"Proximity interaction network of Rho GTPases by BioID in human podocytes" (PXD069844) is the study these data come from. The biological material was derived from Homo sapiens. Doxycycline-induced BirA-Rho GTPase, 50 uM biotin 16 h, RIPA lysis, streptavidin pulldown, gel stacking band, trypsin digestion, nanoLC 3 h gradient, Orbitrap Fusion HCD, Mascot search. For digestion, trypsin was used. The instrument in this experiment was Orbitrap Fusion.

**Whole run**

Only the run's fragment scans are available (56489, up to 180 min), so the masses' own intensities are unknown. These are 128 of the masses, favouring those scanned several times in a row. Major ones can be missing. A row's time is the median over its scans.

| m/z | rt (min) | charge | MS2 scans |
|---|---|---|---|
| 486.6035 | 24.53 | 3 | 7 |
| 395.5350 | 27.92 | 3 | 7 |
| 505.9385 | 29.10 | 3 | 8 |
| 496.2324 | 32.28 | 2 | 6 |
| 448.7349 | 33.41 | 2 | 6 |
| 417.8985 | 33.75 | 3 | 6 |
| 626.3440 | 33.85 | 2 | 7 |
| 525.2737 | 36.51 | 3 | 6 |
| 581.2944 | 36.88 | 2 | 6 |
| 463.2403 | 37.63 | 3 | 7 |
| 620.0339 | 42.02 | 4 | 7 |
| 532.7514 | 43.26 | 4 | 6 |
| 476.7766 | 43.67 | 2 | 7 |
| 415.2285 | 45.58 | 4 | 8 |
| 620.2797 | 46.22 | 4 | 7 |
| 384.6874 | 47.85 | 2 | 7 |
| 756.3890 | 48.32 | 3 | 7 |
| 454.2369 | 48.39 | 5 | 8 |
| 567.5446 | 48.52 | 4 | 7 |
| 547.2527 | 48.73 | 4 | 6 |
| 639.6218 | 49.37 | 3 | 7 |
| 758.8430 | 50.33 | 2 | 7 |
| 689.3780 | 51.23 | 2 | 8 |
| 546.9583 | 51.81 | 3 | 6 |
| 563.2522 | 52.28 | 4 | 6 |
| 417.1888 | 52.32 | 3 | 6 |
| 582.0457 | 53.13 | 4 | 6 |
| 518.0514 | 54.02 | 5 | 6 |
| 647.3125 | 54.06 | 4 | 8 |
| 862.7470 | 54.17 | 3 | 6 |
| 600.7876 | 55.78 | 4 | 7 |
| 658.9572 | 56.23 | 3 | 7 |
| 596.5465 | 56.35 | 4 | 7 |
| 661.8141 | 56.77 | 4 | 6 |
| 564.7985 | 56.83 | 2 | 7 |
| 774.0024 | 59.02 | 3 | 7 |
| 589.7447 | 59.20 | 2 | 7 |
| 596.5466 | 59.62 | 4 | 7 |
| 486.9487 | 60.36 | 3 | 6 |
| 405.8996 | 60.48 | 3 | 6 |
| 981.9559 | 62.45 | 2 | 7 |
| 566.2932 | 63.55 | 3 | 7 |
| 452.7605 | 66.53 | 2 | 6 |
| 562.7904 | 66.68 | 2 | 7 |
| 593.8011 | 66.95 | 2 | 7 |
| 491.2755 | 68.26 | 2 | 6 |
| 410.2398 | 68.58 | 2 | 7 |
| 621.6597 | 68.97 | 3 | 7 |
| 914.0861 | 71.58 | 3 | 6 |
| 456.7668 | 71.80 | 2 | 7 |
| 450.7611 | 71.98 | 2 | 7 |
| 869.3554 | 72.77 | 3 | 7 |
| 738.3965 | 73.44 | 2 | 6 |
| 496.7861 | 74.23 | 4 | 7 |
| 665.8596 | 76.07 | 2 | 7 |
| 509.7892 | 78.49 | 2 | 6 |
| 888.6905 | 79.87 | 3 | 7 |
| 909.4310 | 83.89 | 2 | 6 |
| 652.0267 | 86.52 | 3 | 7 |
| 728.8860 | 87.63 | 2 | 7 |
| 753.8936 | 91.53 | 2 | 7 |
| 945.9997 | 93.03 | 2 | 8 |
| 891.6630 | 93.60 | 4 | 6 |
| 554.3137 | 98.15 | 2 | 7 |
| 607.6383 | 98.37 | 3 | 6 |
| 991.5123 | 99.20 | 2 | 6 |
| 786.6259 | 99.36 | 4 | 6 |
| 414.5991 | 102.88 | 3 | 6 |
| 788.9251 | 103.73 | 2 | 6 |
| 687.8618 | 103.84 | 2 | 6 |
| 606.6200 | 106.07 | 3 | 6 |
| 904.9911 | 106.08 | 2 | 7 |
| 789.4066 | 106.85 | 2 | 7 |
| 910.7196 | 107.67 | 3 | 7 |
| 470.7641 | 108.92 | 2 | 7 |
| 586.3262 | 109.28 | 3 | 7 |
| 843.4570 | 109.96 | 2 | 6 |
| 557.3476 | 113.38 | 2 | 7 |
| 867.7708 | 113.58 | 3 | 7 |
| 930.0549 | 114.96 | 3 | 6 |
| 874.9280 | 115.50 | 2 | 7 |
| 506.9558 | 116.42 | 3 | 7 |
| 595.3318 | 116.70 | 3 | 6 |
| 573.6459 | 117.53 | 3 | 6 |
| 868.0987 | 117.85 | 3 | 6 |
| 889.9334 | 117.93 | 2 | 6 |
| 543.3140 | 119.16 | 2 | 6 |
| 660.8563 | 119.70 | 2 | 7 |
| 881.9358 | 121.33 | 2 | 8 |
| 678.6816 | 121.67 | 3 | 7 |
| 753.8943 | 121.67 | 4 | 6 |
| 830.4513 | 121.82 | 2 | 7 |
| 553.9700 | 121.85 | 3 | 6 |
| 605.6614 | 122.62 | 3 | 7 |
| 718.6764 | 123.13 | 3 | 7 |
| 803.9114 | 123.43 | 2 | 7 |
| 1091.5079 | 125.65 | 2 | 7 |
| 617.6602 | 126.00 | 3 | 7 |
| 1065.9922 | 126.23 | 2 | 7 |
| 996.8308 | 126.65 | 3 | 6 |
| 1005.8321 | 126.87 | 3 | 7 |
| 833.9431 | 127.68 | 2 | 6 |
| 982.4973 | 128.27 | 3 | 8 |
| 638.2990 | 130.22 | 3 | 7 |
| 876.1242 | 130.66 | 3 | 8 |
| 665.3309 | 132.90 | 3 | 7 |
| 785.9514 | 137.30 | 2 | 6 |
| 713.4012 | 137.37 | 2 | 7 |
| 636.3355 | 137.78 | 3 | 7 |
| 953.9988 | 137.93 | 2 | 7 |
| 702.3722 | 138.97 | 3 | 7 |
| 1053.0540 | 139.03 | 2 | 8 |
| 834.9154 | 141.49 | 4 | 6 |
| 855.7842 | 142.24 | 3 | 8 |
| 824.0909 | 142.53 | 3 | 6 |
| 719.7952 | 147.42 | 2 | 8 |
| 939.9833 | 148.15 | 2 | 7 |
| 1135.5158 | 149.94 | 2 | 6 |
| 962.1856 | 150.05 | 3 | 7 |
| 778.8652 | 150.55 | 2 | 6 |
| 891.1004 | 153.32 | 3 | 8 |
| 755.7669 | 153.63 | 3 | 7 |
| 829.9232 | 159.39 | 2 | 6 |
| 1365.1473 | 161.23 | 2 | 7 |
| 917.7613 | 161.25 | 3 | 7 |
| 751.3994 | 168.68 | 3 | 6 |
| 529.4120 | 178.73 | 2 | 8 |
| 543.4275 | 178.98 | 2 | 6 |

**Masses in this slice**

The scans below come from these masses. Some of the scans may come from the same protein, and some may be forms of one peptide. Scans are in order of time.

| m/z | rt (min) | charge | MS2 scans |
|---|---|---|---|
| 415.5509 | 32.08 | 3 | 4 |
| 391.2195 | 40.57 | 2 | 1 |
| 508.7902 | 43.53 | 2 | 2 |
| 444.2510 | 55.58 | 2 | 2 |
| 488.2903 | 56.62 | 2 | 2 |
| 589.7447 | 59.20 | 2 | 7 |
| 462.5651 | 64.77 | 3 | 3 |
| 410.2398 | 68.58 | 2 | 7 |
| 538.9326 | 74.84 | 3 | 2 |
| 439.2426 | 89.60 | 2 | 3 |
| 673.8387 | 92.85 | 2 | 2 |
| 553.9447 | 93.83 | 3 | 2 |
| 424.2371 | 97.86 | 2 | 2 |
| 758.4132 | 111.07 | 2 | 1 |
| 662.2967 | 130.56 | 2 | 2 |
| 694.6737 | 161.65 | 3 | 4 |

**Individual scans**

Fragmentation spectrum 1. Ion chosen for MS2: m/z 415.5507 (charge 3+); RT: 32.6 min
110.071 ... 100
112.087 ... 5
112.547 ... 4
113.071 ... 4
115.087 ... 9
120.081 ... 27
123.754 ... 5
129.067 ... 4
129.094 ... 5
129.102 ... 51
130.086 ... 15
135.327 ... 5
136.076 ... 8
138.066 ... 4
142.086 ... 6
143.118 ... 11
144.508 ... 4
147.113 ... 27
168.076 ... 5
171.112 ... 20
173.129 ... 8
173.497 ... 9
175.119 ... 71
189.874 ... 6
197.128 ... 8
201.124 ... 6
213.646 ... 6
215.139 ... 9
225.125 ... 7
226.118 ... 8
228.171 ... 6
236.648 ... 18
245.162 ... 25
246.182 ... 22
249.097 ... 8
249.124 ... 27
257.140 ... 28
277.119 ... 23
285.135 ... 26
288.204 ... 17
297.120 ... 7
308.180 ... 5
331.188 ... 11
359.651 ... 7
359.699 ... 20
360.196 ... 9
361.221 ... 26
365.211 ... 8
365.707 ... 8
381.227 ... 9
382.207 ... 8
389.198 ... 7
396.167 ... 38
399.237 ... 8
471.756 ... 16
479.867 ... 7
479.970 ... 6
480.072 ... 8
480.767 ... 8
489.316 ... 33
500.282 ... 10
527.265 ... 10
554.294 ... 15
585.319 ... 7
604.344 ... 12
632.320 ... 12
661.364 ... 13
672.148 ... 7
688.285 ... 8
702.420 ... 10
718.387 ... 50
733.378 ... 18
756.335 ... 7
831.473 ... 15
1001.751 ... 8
Ion assignments: 110.071 -> imm(H), 175.119 -> y1, 718.387 -> y6, 396.167 -> b3-H2O, 489.316 -> y3, 257.140 -> a2, 120.081 -> imm(F), 249.124 -> internal FE-CO, 361.221 -> y2, 285.135 -> b2, 245.162 -> y3++, 277.119 -> internal FE, 359.699 -> y6++, 171.112 -> internal LG, 236.648 -> y3-NH3++, 471.756 -> y8-H2O++, 831.473 -> y7, 554.294 -> y9++, 661.364 -> y5, 604.344 -> y4, 143.118 -> internal LG-CO, 331.188 -> y5++, 527.265 -> b4, 480.767 -> y8++, 756.335 -> b7, 112.087 -> imm(R-NH3)
Interpretation: HFELGGDKK(+58.01)R 0.70

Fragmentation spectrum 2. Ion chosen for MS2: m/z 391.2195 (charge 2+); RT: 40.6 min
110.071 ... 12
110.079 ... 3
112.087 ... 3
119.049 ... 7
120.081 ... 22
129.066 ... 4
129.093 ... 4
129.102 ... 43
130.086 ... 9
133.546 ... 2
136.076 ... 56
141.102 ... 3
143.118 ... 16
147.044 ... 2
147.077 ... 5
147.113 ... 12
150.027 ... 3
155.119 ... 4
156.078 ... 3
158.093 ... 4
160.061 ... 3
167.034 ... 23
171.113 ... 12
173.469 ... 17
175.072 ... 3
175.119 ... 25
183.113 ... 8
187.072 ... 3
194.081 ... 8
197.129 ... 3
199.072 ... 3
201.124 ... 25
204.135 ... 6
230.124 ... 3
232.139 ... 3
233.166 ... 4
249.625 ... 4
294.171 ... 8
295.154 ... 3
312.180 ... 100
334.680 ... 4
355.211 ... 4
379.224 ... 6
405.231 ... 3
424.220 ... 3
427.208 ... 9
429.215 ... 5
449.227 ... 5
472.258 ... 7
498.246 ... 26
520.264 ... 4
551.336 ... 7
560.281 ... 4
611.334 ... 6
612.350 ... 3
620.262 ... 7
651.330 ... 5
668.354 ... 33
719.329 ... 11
Ion assignments: 312.180 -> y2, 668.354 -> y6, 498.246 -> y4, 175.119 -> y1, 143.118 -> a2, 110.071 -> imm(H), 171.113 -> b2, 427.208 -> y3, 294.171 -> y2-H2O, 611.334 -> y5, 651.330 -> y6-NH3, 158.093 -> y1-NH3, 334.680 -> y6++, 249.625 -> y4++, 187.072 -> internal AD, 295.154 -> y2-NH3, 112.087 -> imm(R-NH3)
Interpretation: LGLADHR 0.99

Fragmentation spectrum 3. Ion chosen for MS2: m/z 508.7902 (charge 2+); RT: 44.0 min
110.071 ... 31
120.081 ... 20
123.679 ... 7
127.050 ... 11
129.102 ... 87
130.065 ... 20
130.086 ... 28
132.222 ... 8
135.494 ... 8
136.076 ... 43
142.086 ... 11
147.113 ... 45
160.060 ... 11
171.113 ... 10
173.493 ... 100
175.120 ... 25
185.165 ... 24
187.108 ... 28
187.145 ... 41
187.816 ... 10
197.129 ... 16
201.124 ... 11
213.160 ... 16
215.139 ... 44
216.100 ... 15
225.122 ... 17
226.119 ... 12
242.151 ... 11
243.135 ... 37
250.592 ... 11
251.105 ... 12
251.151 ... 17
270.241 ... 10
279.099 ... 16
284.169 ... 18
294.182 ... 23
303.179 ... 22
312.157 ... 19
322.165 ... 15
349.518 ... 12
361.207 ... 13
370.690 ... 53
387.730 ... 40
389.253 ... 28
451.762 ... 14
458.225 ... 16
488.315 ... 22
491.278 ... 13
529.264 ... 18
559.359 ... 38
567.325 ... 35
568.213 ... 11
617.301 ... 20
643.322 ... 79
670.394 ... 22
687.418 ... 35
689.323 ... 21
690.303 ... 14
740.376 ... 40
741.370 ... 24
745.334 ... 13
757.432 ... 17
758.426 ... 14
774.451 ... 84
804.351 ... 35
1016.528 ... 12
Ion assignments: 129.102 -> y1-H2O, 774.451 -> y7, 147.113 -> y1, 215.139 -> a2, 387.730 -> y7++, 559.359 -> y5, 243.135 -> b2, 687.418 -> y6, 130.086 -> y1-NH3, 389.253 -> y3, 670.394 -> y6-NH3, 312.157 -> b3-H2O, 529.264 -> b5, 225.122 -> b2-H2O, 458.225 -> b4
Interpretation: (+27.99)-TISQAVNKK 0.80; else T(+27.99)ISQAVNKK 0.05

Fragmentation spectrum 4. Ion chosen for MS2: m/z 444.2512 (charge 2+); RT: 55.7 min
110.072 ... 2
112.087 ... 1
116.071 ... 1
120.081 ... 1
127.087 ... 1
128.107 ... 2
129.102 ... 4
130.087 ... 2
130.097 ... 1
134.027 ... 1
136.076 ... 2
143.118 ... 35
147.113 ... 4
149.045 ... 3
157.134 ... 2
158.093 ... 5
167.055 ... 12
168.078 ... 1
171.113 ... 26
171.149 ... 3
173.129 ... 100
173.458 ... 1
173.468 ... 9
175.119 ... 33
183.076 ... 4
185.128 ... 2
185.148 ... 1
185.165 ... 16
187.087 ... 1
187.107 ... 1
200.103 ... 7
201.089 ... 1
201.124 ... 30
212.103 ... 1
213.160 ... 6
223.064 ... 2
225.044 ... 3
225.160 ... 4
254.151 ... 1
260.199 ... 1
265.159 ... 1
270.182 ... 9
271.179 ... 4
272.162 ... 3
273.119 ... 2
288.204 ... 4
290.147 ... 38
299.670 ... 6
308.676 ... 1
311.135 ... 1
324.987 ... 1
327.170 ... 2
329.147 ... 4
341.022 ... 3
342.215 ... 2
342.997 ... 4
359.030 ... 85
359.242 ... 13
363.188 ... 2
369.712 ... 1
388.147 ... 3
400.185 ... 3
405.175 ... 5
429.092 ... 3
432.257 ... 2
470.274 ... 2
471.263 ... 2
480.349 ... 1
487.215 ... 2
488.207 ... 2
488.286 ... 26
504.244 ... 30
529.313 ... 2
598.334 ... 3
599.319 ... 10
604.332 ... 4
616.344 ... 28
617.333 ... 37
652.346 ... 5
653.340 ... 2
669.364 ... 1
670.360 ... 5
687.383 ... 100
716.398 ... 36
Ion assignments: 687.383 -> y6, 173.129 -> a2, 175.119 -> y1, 201.124 -> b2, 616.344 -> y5, 488.286 -> y4, 359.242 -> y3, 599.319 -> y5-NH3, 200.103 -> internal AQ, 299.670 -> y5-H2O++, 670.360 -> y6-NH3, 158.093 -> y1-NH3, 183.076 -> internal EA-H2O, 288.204 -> y2, 271.179 -> y2-NH3, 329.147 -> internal AQE, 598.334 -> y5-H2O, 272.162 -> b3, 400.185 -> internal AQEA, 157.134 -> internal LA-CO, 185.128 -> internal LA, 342.215 -> y3-NH3, 471.263 -> y4-NH3, 470.274 -> y4-H2O, 308.676 -> y5++, 669.364 -> y6-H2O, 201.089 -> internal EA, 112.087 -> imm(R-NH3), 254.151 -> b3-H2O, 311.135 -> internal AQE-H2O
Interpretation: SLAQEALR 0.99

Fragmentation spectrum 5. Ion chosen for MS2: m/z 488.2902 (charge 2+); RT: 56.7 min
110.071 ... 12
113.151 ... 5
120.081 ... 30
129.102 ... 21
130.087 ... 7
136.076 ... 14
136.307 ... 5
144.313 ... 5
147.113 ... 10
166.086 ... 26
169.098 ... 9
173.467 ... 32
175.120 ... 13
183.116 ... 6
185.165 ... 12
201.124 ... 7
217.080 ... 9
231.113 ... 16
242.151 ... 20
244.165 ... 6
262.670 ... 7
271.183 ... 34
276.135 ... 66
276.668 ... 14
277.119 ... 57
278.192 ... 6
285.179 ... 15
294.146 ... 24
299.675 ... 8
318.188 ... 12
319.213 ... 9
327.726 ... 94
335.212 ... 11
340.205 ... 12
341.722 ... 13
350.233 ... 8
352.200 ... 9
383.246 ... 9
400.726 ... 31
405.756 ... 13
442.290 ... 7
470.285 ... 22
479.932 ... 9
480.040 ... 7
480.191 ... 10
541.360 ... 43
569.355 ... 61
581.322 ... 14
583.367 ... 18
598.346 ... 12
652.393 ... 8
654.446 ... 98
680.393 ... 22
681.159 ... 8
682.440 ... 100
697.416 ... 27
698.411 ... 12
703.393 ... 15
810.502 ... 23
Ion assignments: 682.440 -> b6, 654.446 -> a6, 276.135 -> y2-H2O, 569.355 -> b5, 277.119 -> y2-NH3, 541.360 -> a5, 120.081 -> imm(F), 166.086 -> y1, 294.146 -> y2, 810.502 -> b7, 470.285 -> b4, 285.179 -> b5++, 276.668 -> b5-NH3++, 405.756 -> b7++, 341.722 -> b6++, 442.290 -> a4
Interpretation: RKGQVIQF 0.90

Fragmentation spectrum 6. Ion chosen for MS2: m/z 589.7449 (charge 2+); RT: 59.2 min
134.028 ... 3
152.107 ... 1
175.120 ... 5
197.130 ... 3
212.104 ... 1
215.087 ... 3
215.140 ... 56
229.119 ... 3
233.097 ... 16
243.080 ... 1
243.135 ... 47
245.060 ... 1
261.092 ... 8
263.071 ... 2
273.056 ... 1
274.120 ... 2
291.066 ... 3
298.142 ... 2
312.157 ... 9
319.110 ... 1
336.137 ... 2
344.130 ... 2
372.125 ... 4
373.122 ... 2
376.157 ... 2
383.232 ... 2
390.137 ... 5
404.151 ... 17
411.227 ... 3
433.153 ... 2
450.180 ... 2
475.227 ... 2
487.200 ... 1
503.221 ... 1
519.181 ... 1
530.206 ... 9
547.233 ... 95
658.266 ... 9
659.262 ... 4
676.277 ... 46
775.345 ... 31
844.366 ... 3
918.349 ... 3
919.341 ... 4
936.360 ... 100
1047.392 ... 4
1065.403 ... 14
Ion assignments: 936.360 -> y7, 547.233 -> y4, 215.140 -> a2, 243.135 -> b2, 676.277 -> y5, 775.345 -> y6, 404.151 -> b3, 233.097 -> internal C(+58.01)V-CO, 1065.403 -> y8, 530.206 -> y4-NH3, 658.266 -> y5-H2O, 261.092 -> internal C(+58.01)V, 390.137 -> internal EC(+58.01)V, 175.120 -> y1, 1047.392 -> y8-H2O, 372.125 -> internal EC(+58.01)V-H2O, 919.341 -> y7-NH3, 291.066 -> internal EC(+58.01), 918.349 -> y7-H2O, 229.119 -> internal VE, 336.137 -> y2, 433.153 -> y3-NH3, 274.120 -> y4++, 450.180 -> y3, 376.157 -> a3, 475.227 -> a4, 373.122 -> internal PNC(+58.01), 263.071 -> internal EC(+58.01)-CO, 503.221 -> b4, 212.104 -> internal PN, 519.181 -> internal EC(+58.01)VE, 319.110 -> y2-NH3, 273.056 -> internal EC(+58.01)-H2O
Interpretation: LEC(+58.01)VEPNC(+58.01)R 0.99

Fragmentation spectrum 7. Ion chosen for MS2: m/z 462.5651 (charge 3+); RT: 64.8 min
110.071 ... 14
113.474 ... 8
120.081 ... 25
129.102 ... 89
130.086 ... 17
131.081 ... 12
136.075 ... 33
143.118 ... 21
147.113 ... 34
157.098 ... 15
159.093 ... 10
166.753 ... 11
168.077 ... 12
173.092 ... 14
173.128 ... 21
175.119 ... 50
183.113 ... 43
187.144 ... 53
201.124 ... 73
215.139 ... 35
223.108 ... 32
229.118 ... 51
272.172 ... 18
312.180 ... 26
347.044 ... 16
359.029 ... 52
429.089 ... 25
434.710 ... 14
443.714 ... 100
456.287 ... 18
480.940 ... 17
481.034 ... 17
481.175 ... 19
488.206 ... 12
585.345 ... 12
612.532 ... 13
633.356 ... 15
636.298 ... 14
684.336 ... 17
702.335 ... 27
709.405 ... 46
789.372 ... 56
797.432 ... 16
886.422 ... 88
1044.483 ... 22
Ion assignments: 443.714 -> y7++, 886.422 -> y7, 201.124 -> a2, 789.372 -> y6, 229.118 -> b2, 175.119 -> y1, 702.335 -> y5, 312.180 -> y2, 120.081 -> imm(F), 1044.483 -> y9, 434.710 -> y7-H2O++, 110.071 -> imm(H)
Interpretation: VEISAPSNFEHR 0.99

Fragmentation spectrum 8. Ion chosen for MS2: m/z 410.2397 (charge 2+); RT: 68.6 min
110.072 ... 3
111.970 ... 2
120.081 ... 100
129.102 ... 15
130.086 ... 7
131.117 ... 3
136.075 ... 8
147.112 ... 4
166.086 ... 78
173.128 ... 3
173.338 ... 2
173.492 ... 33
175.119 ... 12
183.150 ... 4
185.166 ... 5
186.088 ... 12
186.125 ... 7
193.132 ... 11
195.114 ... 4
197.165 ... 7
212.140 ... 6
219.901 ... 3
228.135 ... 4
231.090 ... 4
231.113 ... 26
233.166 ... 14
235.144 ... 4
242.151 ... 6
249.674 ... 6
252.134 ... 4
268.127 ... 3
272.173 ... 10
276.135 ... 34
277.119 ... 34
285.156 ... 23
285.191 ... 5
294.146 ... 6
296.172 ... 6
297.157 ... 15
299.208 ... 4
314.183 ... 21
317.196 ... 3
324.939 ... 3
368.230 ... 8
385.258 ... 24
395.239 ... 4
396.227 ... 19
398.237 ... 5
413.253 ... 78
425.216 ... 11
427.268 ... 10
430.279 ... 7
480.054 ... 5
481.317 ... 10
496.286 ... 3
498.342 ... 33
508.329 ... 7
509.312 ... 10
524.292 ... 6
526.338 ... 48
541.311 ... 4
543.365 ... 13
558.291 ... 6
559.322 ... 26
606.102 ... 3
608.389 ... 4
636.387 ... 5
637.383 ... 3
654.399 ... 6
Compared with scan 5, this peptide measures about 156.10 Da lighter. Recurring here: scan 5's y1 and y2. Moved by the same mass: that scan's b4 to 314.183 (b3 here), b5 to 413.253 (b4 here), b6 to 526.338 (b5 here), b7 to 654.399 (b6 here).
Ion assignments: 120.081 -> imm(F), 166.086 -> y1, 413.253 -> b4, 526.338 -> b5, 276.135 -> y2-H2O, 277.119 -> y2-NH3, 498.342 -> a5, 385.258 -> a4, 285.156 -> internal GQV, 314.183 -> b3, 396.227 -> b4-NH3, 297.157 -> b3-NH3, 186.088 -> internal GQ, 509.312 -> b5-NH3, 508.329 -> b5-H2O, 186.125 -> b2, 242.151 -> internal IQ, 294.146 -> y2, 296.172 -> b3-H2O, 654.399 -> b6, 636.387 -> b6-H2O, 228.135 -> internal QV, 395.239 -> b4-H2O
Interpretation: KGQVIQF 0.99

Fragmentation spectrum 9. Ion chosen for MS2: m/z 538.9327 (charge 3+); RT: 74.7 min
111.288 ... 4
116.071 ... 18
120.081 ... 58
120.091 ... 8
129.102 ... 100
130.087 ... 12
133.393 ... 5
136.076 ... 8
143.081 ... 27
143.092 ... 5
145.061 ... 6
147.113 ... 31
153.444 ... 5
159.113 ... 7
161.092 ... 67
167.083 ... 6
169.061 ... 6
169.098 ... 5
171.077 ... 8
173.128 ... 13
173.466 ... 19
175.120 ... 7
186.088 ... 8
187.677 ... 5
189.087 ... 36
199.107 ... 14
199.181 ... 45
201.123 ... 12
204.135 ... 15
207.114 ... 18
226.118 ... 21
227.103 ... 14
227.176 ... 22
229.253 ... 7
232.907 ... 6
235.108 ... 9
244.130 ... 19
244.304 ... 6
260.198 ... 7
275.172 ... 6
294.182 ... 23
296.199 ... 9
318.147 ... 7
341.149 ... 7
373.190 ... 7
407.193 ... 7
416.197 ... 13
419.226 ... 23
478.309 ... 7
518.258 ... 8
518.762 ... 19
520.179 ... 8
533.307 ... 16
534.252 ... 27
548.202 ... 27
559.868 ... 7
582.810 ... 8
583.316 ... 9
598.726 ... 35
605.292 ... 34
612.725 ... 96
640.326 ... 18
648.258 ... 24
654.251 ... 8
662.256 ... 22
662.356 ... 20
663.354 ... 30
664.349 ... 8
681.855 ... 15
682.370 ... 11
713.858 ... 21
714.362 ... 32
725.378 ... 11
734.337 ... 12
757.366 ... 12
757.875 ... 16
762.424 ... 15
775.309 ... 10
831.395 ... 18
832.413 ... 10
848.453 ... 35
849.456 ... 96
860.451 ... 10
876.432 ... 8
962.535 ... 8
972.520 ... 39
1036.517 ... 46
Ion assignments: 129.102 -> y1-H2O, 161.092 -> a2, 120.081 -> imm(F), 1036.517 -> y9, 972.520 -> y9-CH4SO, 189.087 -> b2, 714.362 -> y12++ 13C, 147.113 -> y1, 294.182 -> y2, 713.858 -> y12++, 518.762 -> y9++, 640.326 -> y11++, 757.875 -> y13++ 13C, 204.135 -> y3++, 681.855 -> y12-CH4SO++, 130.087 -> y1-NH3, 757.366 -> y13++, 725.378 -> y13-CH4SO++, 583.316 -> y10++ 13C, 582.810 -> y10++, 171.077 -> b2-H2O, 341.149 -> internal PDQ, 478.309 -> y4, 318.147 -> b3-H2O, 275.172 -> y5++
Interpretation: TSFDKPDQM(+15.99)AALFK 0.99

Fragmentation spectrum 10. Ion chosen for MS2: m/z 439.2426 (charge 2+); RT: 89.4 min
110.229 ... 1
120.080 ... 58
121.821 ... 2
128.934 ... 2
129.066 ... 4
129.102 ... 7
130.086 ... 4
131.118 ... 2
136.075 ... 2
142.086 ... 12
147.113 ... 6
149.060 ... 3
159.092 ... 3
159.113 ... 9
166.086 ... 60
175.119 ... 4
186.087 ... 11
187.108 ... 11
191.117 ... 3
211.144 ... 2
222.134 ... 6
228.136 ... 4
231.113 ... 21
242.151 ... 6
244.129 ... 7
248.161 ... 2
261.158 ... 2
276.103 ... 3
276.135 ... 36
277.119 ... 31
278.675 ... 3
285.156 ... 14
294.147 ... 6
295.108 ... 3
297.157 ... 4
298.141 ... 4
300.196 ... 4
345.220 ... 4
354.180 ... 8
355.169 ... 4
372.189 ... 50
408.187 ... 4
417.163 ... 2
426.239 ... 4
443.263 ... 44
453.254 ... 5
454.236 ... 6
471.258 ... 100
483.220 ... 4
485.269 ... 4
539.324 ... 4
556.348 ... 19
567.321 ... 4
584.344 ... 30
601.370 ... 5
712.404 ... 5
Against scan 8, this peptide measures about 58.01 Da heavier. The peaks in common include scan 8's y1 and y2. Moved by the same mass: scan 8's b2 to 244.129, b3 to 372.189, b4 to 471.258, b5 to 584.344, b6 to 712.404.
Ion assignments: 471.258 -> b4, 166.086 -> y1, 120.080 -> imm(F), 372.189 -> b3, 443.263 -> a4, 276.135 -> y2-H2O, 277.119 -> y2-NH3, 584.344 -> b5, 556.348 -> a5, 285.156 -> internal GQV, 186.087 -> internal GQ, 159.113 -> a1, 354.180 -> b3-H2O, 244.129 -> b2, 454.236 -> b4-NH3, 242.151 -> internal IQ, 294.147 -> y2, 712.404 -> b6, 228.136 -> internal QV, 567.321 -> b5-NH3
Interpretation: K(+58.01)GQVIQF 0.65

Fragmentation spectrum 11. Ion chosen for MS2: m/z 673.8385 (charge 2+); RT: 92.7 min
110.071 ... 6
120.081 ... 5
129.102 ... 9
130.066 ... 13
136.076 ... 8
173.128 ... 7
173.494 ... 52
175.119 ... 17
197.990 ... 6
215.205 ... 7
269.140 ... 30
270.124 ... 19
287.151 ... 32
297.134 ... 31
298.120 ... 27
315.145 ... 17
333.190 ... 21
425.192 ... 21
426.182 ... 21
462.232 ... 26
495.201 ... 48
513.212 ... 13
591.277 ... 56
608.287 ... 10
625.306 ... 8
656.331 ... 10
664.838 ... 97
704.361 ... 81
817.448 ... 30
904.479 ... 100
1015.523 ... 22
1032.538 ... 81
Ion assignments: 904.479 -> y8, 664.838 -> prec-H2O++, 704.361 -> y6, 1032.538 -> y9, 591.277 -> y5, 287.151 -> a2, 297.134 -> b2-H2O, 817.448 -> y7, 298.120 -> b2-NH3, 462.232 -> y4, 333.190 -> y3, 426.182 -> b3-NH3, 425.192 -> b3-H2O, 175.119 -> y1, 315.145 -> b2, 513.212 -> b4-NH3, 625.306 -> b5-H2O
Interpretation: QWQSLIEESAR 0.99

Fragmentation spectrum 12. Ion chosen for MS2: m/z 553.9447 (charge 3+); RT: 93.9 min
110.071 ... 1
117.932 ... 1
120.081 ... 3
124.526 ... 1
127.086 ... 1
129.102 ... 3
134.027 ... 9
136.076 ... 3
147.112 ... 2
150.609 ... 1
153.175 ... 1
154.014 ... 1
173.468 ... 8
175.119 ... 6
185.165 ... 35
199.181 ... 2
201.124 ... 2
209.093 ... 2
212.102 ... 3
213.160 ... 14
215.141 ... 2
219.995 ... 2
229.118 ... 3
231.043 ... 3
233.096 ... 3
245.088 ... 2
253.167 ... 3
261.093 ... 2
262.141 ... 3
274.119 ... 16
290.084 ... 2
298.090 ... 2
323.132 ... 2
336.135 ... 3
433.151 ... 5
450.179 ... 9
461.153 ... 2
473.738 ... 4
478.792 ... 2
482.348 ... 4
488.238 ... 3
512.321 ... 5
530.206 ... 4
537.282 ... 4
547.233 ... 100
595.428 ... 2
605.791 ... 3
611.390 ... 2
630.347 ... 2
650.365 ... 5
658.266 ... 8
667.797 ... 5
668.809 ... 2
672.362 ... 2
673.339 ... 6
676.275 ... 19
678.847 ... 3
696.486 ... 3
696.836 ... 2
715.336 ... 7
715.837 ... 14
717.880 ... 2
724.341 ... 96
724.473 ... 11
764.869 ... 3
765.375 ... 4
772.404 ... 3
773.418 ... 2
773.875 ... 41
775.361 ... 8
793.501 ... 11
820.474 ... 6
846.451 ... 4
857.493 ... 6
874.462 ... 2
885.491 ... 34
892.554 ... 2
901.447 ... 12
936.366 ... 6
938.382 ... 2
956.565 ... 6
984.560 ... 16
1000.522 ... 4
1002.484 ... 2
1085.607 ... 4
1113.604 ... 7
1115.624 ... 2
Against scan 6, the neutral mass is about 481.34 Da heavier. Recurring here: that scan's y1, y2, y3, y4, y4++, y5 and y7. Moved by the same mass: that scan's b2 to 724.473 (b6 here), b3 to 885.491 (b7 here), b4 to 984.560 (b8 here).
Ion assignments: 547.233 -> y4, 724.341 -> y11++, 773.875 -> y12++, 185.165 -> a2, 885.491 -> b7, 676.275 -> y5, 984.560 -> b8, 274.119 -> y4++, 213.160 -> b2, 724.473 -> b6, 450.179 -> y3, 658.266 -> y5-H2O, 1113.604 -> b9, 715.336 -> y11-H2O++, 956.565 -> a8, 175.119 -> y1, 857.493 -> a7, 936.366 -> y7, 512.321 -> internal LRLE, 433.151 -> y3-NH3, 667.797 -> y10++, 530.206 -> y4-NH3, 765.375 -> y12-H2O++ 13C, 482.348 -> b4, 1085.607 -> a9, 764.869 -> y12-H2O++, 233.096 -> internal C(+58.01)V-CO, 336.135 -> y2, 229.118 -> internal VE, 212.102 -> internal PN, 201.124 -> internal VE-CO, 595.428 -> b5, 261.093 -> internal C(+58.01)V
Interpretation: IVLRLEC(+58.01)VEPNC(+58.01)R 0.99

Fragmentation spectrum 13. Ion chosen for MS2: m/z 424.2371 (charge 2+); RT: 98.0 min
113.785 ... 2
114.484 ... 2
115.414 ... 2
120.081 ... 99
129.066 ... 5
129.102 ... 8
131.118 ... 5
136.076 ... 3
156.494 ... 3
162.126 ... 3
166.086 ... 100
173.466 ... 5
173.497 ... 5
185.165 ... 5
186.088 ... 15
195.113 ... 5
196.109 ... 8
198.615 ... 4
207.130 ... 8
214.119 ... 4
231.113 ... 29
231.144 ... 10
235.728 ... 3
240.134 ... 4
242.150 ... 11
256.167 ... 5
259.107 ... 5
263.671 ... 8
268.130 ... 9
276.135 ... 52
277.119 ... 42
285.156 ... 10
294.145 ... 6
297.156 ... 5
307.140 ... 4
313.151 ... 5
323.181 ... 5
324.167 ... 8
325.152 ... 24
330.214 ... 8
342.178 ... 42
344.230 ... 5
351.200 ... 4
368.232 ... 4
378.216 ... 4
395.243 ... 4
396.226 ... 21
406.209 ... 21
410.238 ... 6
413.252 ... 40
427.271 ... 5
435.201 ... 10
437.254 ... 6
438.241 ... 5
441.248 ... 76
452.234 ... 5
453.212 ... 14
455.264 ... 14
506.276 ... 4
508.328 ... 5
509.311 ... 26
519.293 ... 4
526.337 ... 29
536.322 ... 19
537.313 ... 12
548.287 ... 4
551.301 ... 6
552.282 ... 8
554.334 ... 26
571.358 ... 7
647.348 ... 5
Against scan 8, the neutral mass is about 27.99 Da heavier. Recurring here: scan 8's y1 and y2. Shifted by that mass: scan 8's b2 to 214.119, b3 to 342.178, b4 to 441.248, b5 to 554.334.
Ion assignments: 166.086 -> y1, 120.081 -> imm(F), 441.248 -> b4, 276.135 -> y2-H2O, 342.178 -> b3, 277.119 -> y2-NH3, 413.252 -> a4, 526.337 -> a5, 554.334 -> b5, 325.152 -> b3-NH3, 536.322 -> b5-H2O, 186.088 -> internal GQ, 537.313 -> b5-NH3, 242.150 -> internal IQ, 285.156 -> internal GQV, 196.109 -> b2-H2O, 129.102 -> a1, 324.167 -> b3-H2O, 294.145 -> y2, 214.119 -> b2
Interpretation: (+27.99)-KGQVIQF 0.75

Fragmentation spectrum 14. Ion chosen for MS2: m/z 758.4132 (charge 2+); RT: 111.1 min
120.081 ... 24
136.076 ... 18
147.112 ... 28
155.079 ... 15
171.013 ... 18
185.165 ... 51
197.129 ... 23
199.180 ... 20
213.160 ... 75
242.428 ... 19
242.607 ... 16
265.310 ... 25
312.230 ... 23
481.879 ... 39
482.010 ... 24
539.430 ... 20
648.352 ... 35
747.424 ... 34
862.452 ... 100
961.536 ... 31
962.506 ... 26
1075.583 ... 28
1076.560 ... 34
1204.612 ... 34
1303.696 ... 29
Ion assignments: 862.452 -> y7, 213.160 -> b2, 185.165 -> a2, 648.352 -> y5, 1204.612 -> y10, 747.424 -> y6, 312.230 -> b3
Interpretation: LVVENVDVLTQMR 0.90

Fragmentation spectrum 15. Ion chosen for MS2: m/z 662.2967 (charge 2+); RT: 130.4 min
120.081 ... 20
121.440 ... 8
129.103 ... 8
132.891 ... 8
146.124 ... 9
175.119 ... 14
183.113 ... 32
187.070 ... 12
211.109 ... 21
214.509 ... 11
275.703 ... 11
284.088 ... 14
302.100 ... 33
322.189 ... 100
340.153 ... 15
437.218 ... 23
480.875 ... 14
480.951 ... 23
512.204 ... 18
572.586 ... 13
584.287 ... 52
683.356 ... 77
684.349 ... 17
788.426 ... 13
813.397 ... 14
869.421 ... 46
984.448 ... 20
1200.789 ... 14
Ion assignments: 322.189 -> y2, 683.356 -> y5, 584.287 -> y4, 869.421 -> y7, 302.100 -> internal EDG, 183.113 -> a2, 437.218 -> y3, 211.109 -> b2, 984.448 -> y8, 120.081 -> imm(F), 512.204 -> b5, 340.153 -> b3, 284.088 -> internal EDG-H2O, 175.119 -> y1
Interpretation: (-17.03)-QVEDGEVFDFR 0.99

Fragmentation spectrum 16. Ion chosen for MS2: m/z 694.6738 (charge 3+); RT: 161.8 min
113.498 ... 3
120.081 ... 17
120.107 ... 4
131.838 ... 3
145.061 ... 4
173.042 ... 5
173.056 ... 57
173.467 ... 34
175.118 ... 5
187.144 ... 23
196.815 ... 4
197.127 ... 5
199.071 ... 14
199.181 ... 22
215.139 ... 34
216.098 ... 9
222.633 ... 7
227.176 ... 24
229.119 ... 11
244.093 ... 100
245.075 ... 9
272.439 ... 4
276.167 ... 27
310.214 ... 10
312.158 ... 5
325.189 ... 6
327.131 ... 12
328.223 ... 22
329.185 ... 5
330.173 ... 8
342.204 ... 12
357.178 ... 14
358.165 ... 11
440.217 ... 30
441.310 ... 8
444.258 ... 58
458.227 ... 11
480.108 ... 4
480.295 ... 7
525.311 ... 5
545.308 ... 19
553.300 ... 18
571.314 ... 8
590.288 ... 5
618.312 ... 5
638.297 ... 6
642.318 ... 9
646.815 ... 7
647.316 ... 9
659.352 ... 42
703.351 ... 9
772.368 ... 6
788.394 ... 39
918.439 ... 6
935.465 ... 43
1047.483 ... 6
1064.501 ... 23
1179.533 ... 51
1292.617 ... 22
Ion assignments: nothing assigned
Interpretation: not identified

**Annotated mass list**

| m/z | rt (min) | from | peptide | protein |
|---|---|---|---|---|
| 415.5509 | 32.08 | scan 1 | HFELGGDKK(+58.01)R (uncertain) | RPL36A (or a close relative), if the peptide is right |
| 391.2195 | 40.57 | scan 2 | LGLADHR | NCKAP1 |
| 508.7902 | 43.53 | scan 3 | (+27.99)-TISQAVNKK (site uncertain) | NCKAP1 |
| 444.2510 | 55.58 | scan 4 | SLAQEALR | NCKAP1 |
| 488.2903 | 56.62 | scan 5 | RKGQVIQF | RPL36A (or a close relative) |
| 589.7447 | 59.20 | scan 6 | LEC(+58.01)VEPNC(+58.01)R | RPL36A (or a close relative) |
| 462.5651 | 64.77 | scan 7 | VEISAPSNFEHR | PAK4 |
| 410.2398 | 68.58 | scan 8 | KGQVIQF | RPL36A (or a close relative) |
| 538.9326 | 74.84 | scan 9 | TSFDKPDQM(+15.99)AALFK | NCKAP1 |
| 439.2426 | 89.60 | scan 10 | K(+58.01)GQVIQF (uncertain) | RPL36A (or a close relative), if the peptide is right |
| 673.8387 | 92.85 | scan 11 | QWQSLIEESAR | PAK4 |
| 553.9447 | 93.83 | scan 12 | IVLRLEC(+58.01)VEPNC(+58.01)R | RPL36A (or a close relative) |
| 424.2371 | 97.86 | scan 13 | (+27.99)-KGQVIQF (uncertain) | RPL36A (or a close relative), if the peptide is right |
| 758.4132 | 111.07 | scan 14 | LVVENVDVLTQMR | NCKAP1 |
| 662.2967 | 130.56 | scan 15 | (-17.03)-QVEDGEVFDFR | NCKAP1 |
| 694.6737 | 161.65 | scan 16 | unknown | - |

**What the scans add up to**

- Scans 2, 3, 4, 9, 14 and 15: 6 peptides of Nck-associated protein 1 (NCKAP1, Q9Y2A7). These scans cover residues 474-484, 504-510, 636-644, 869-895 and 918-925 of its 1128 residues.
- Scans 5, 6, 8 and 12: 4 peptides of Large ribosomal subunit protein eL42 (RPL36A, P83881). These scans cover residues 66-78 and 99-106 of its 106 residues. Each could also come from a close relative. Scans 1, 10 and 13 may belong here too.
- Scans 7 and 11: 2 peptides of Serine/threonine-protein kinase PAK 4 (PAK4, O96013). These scans cover residues 9-20 and 38-48 of its 591 residues.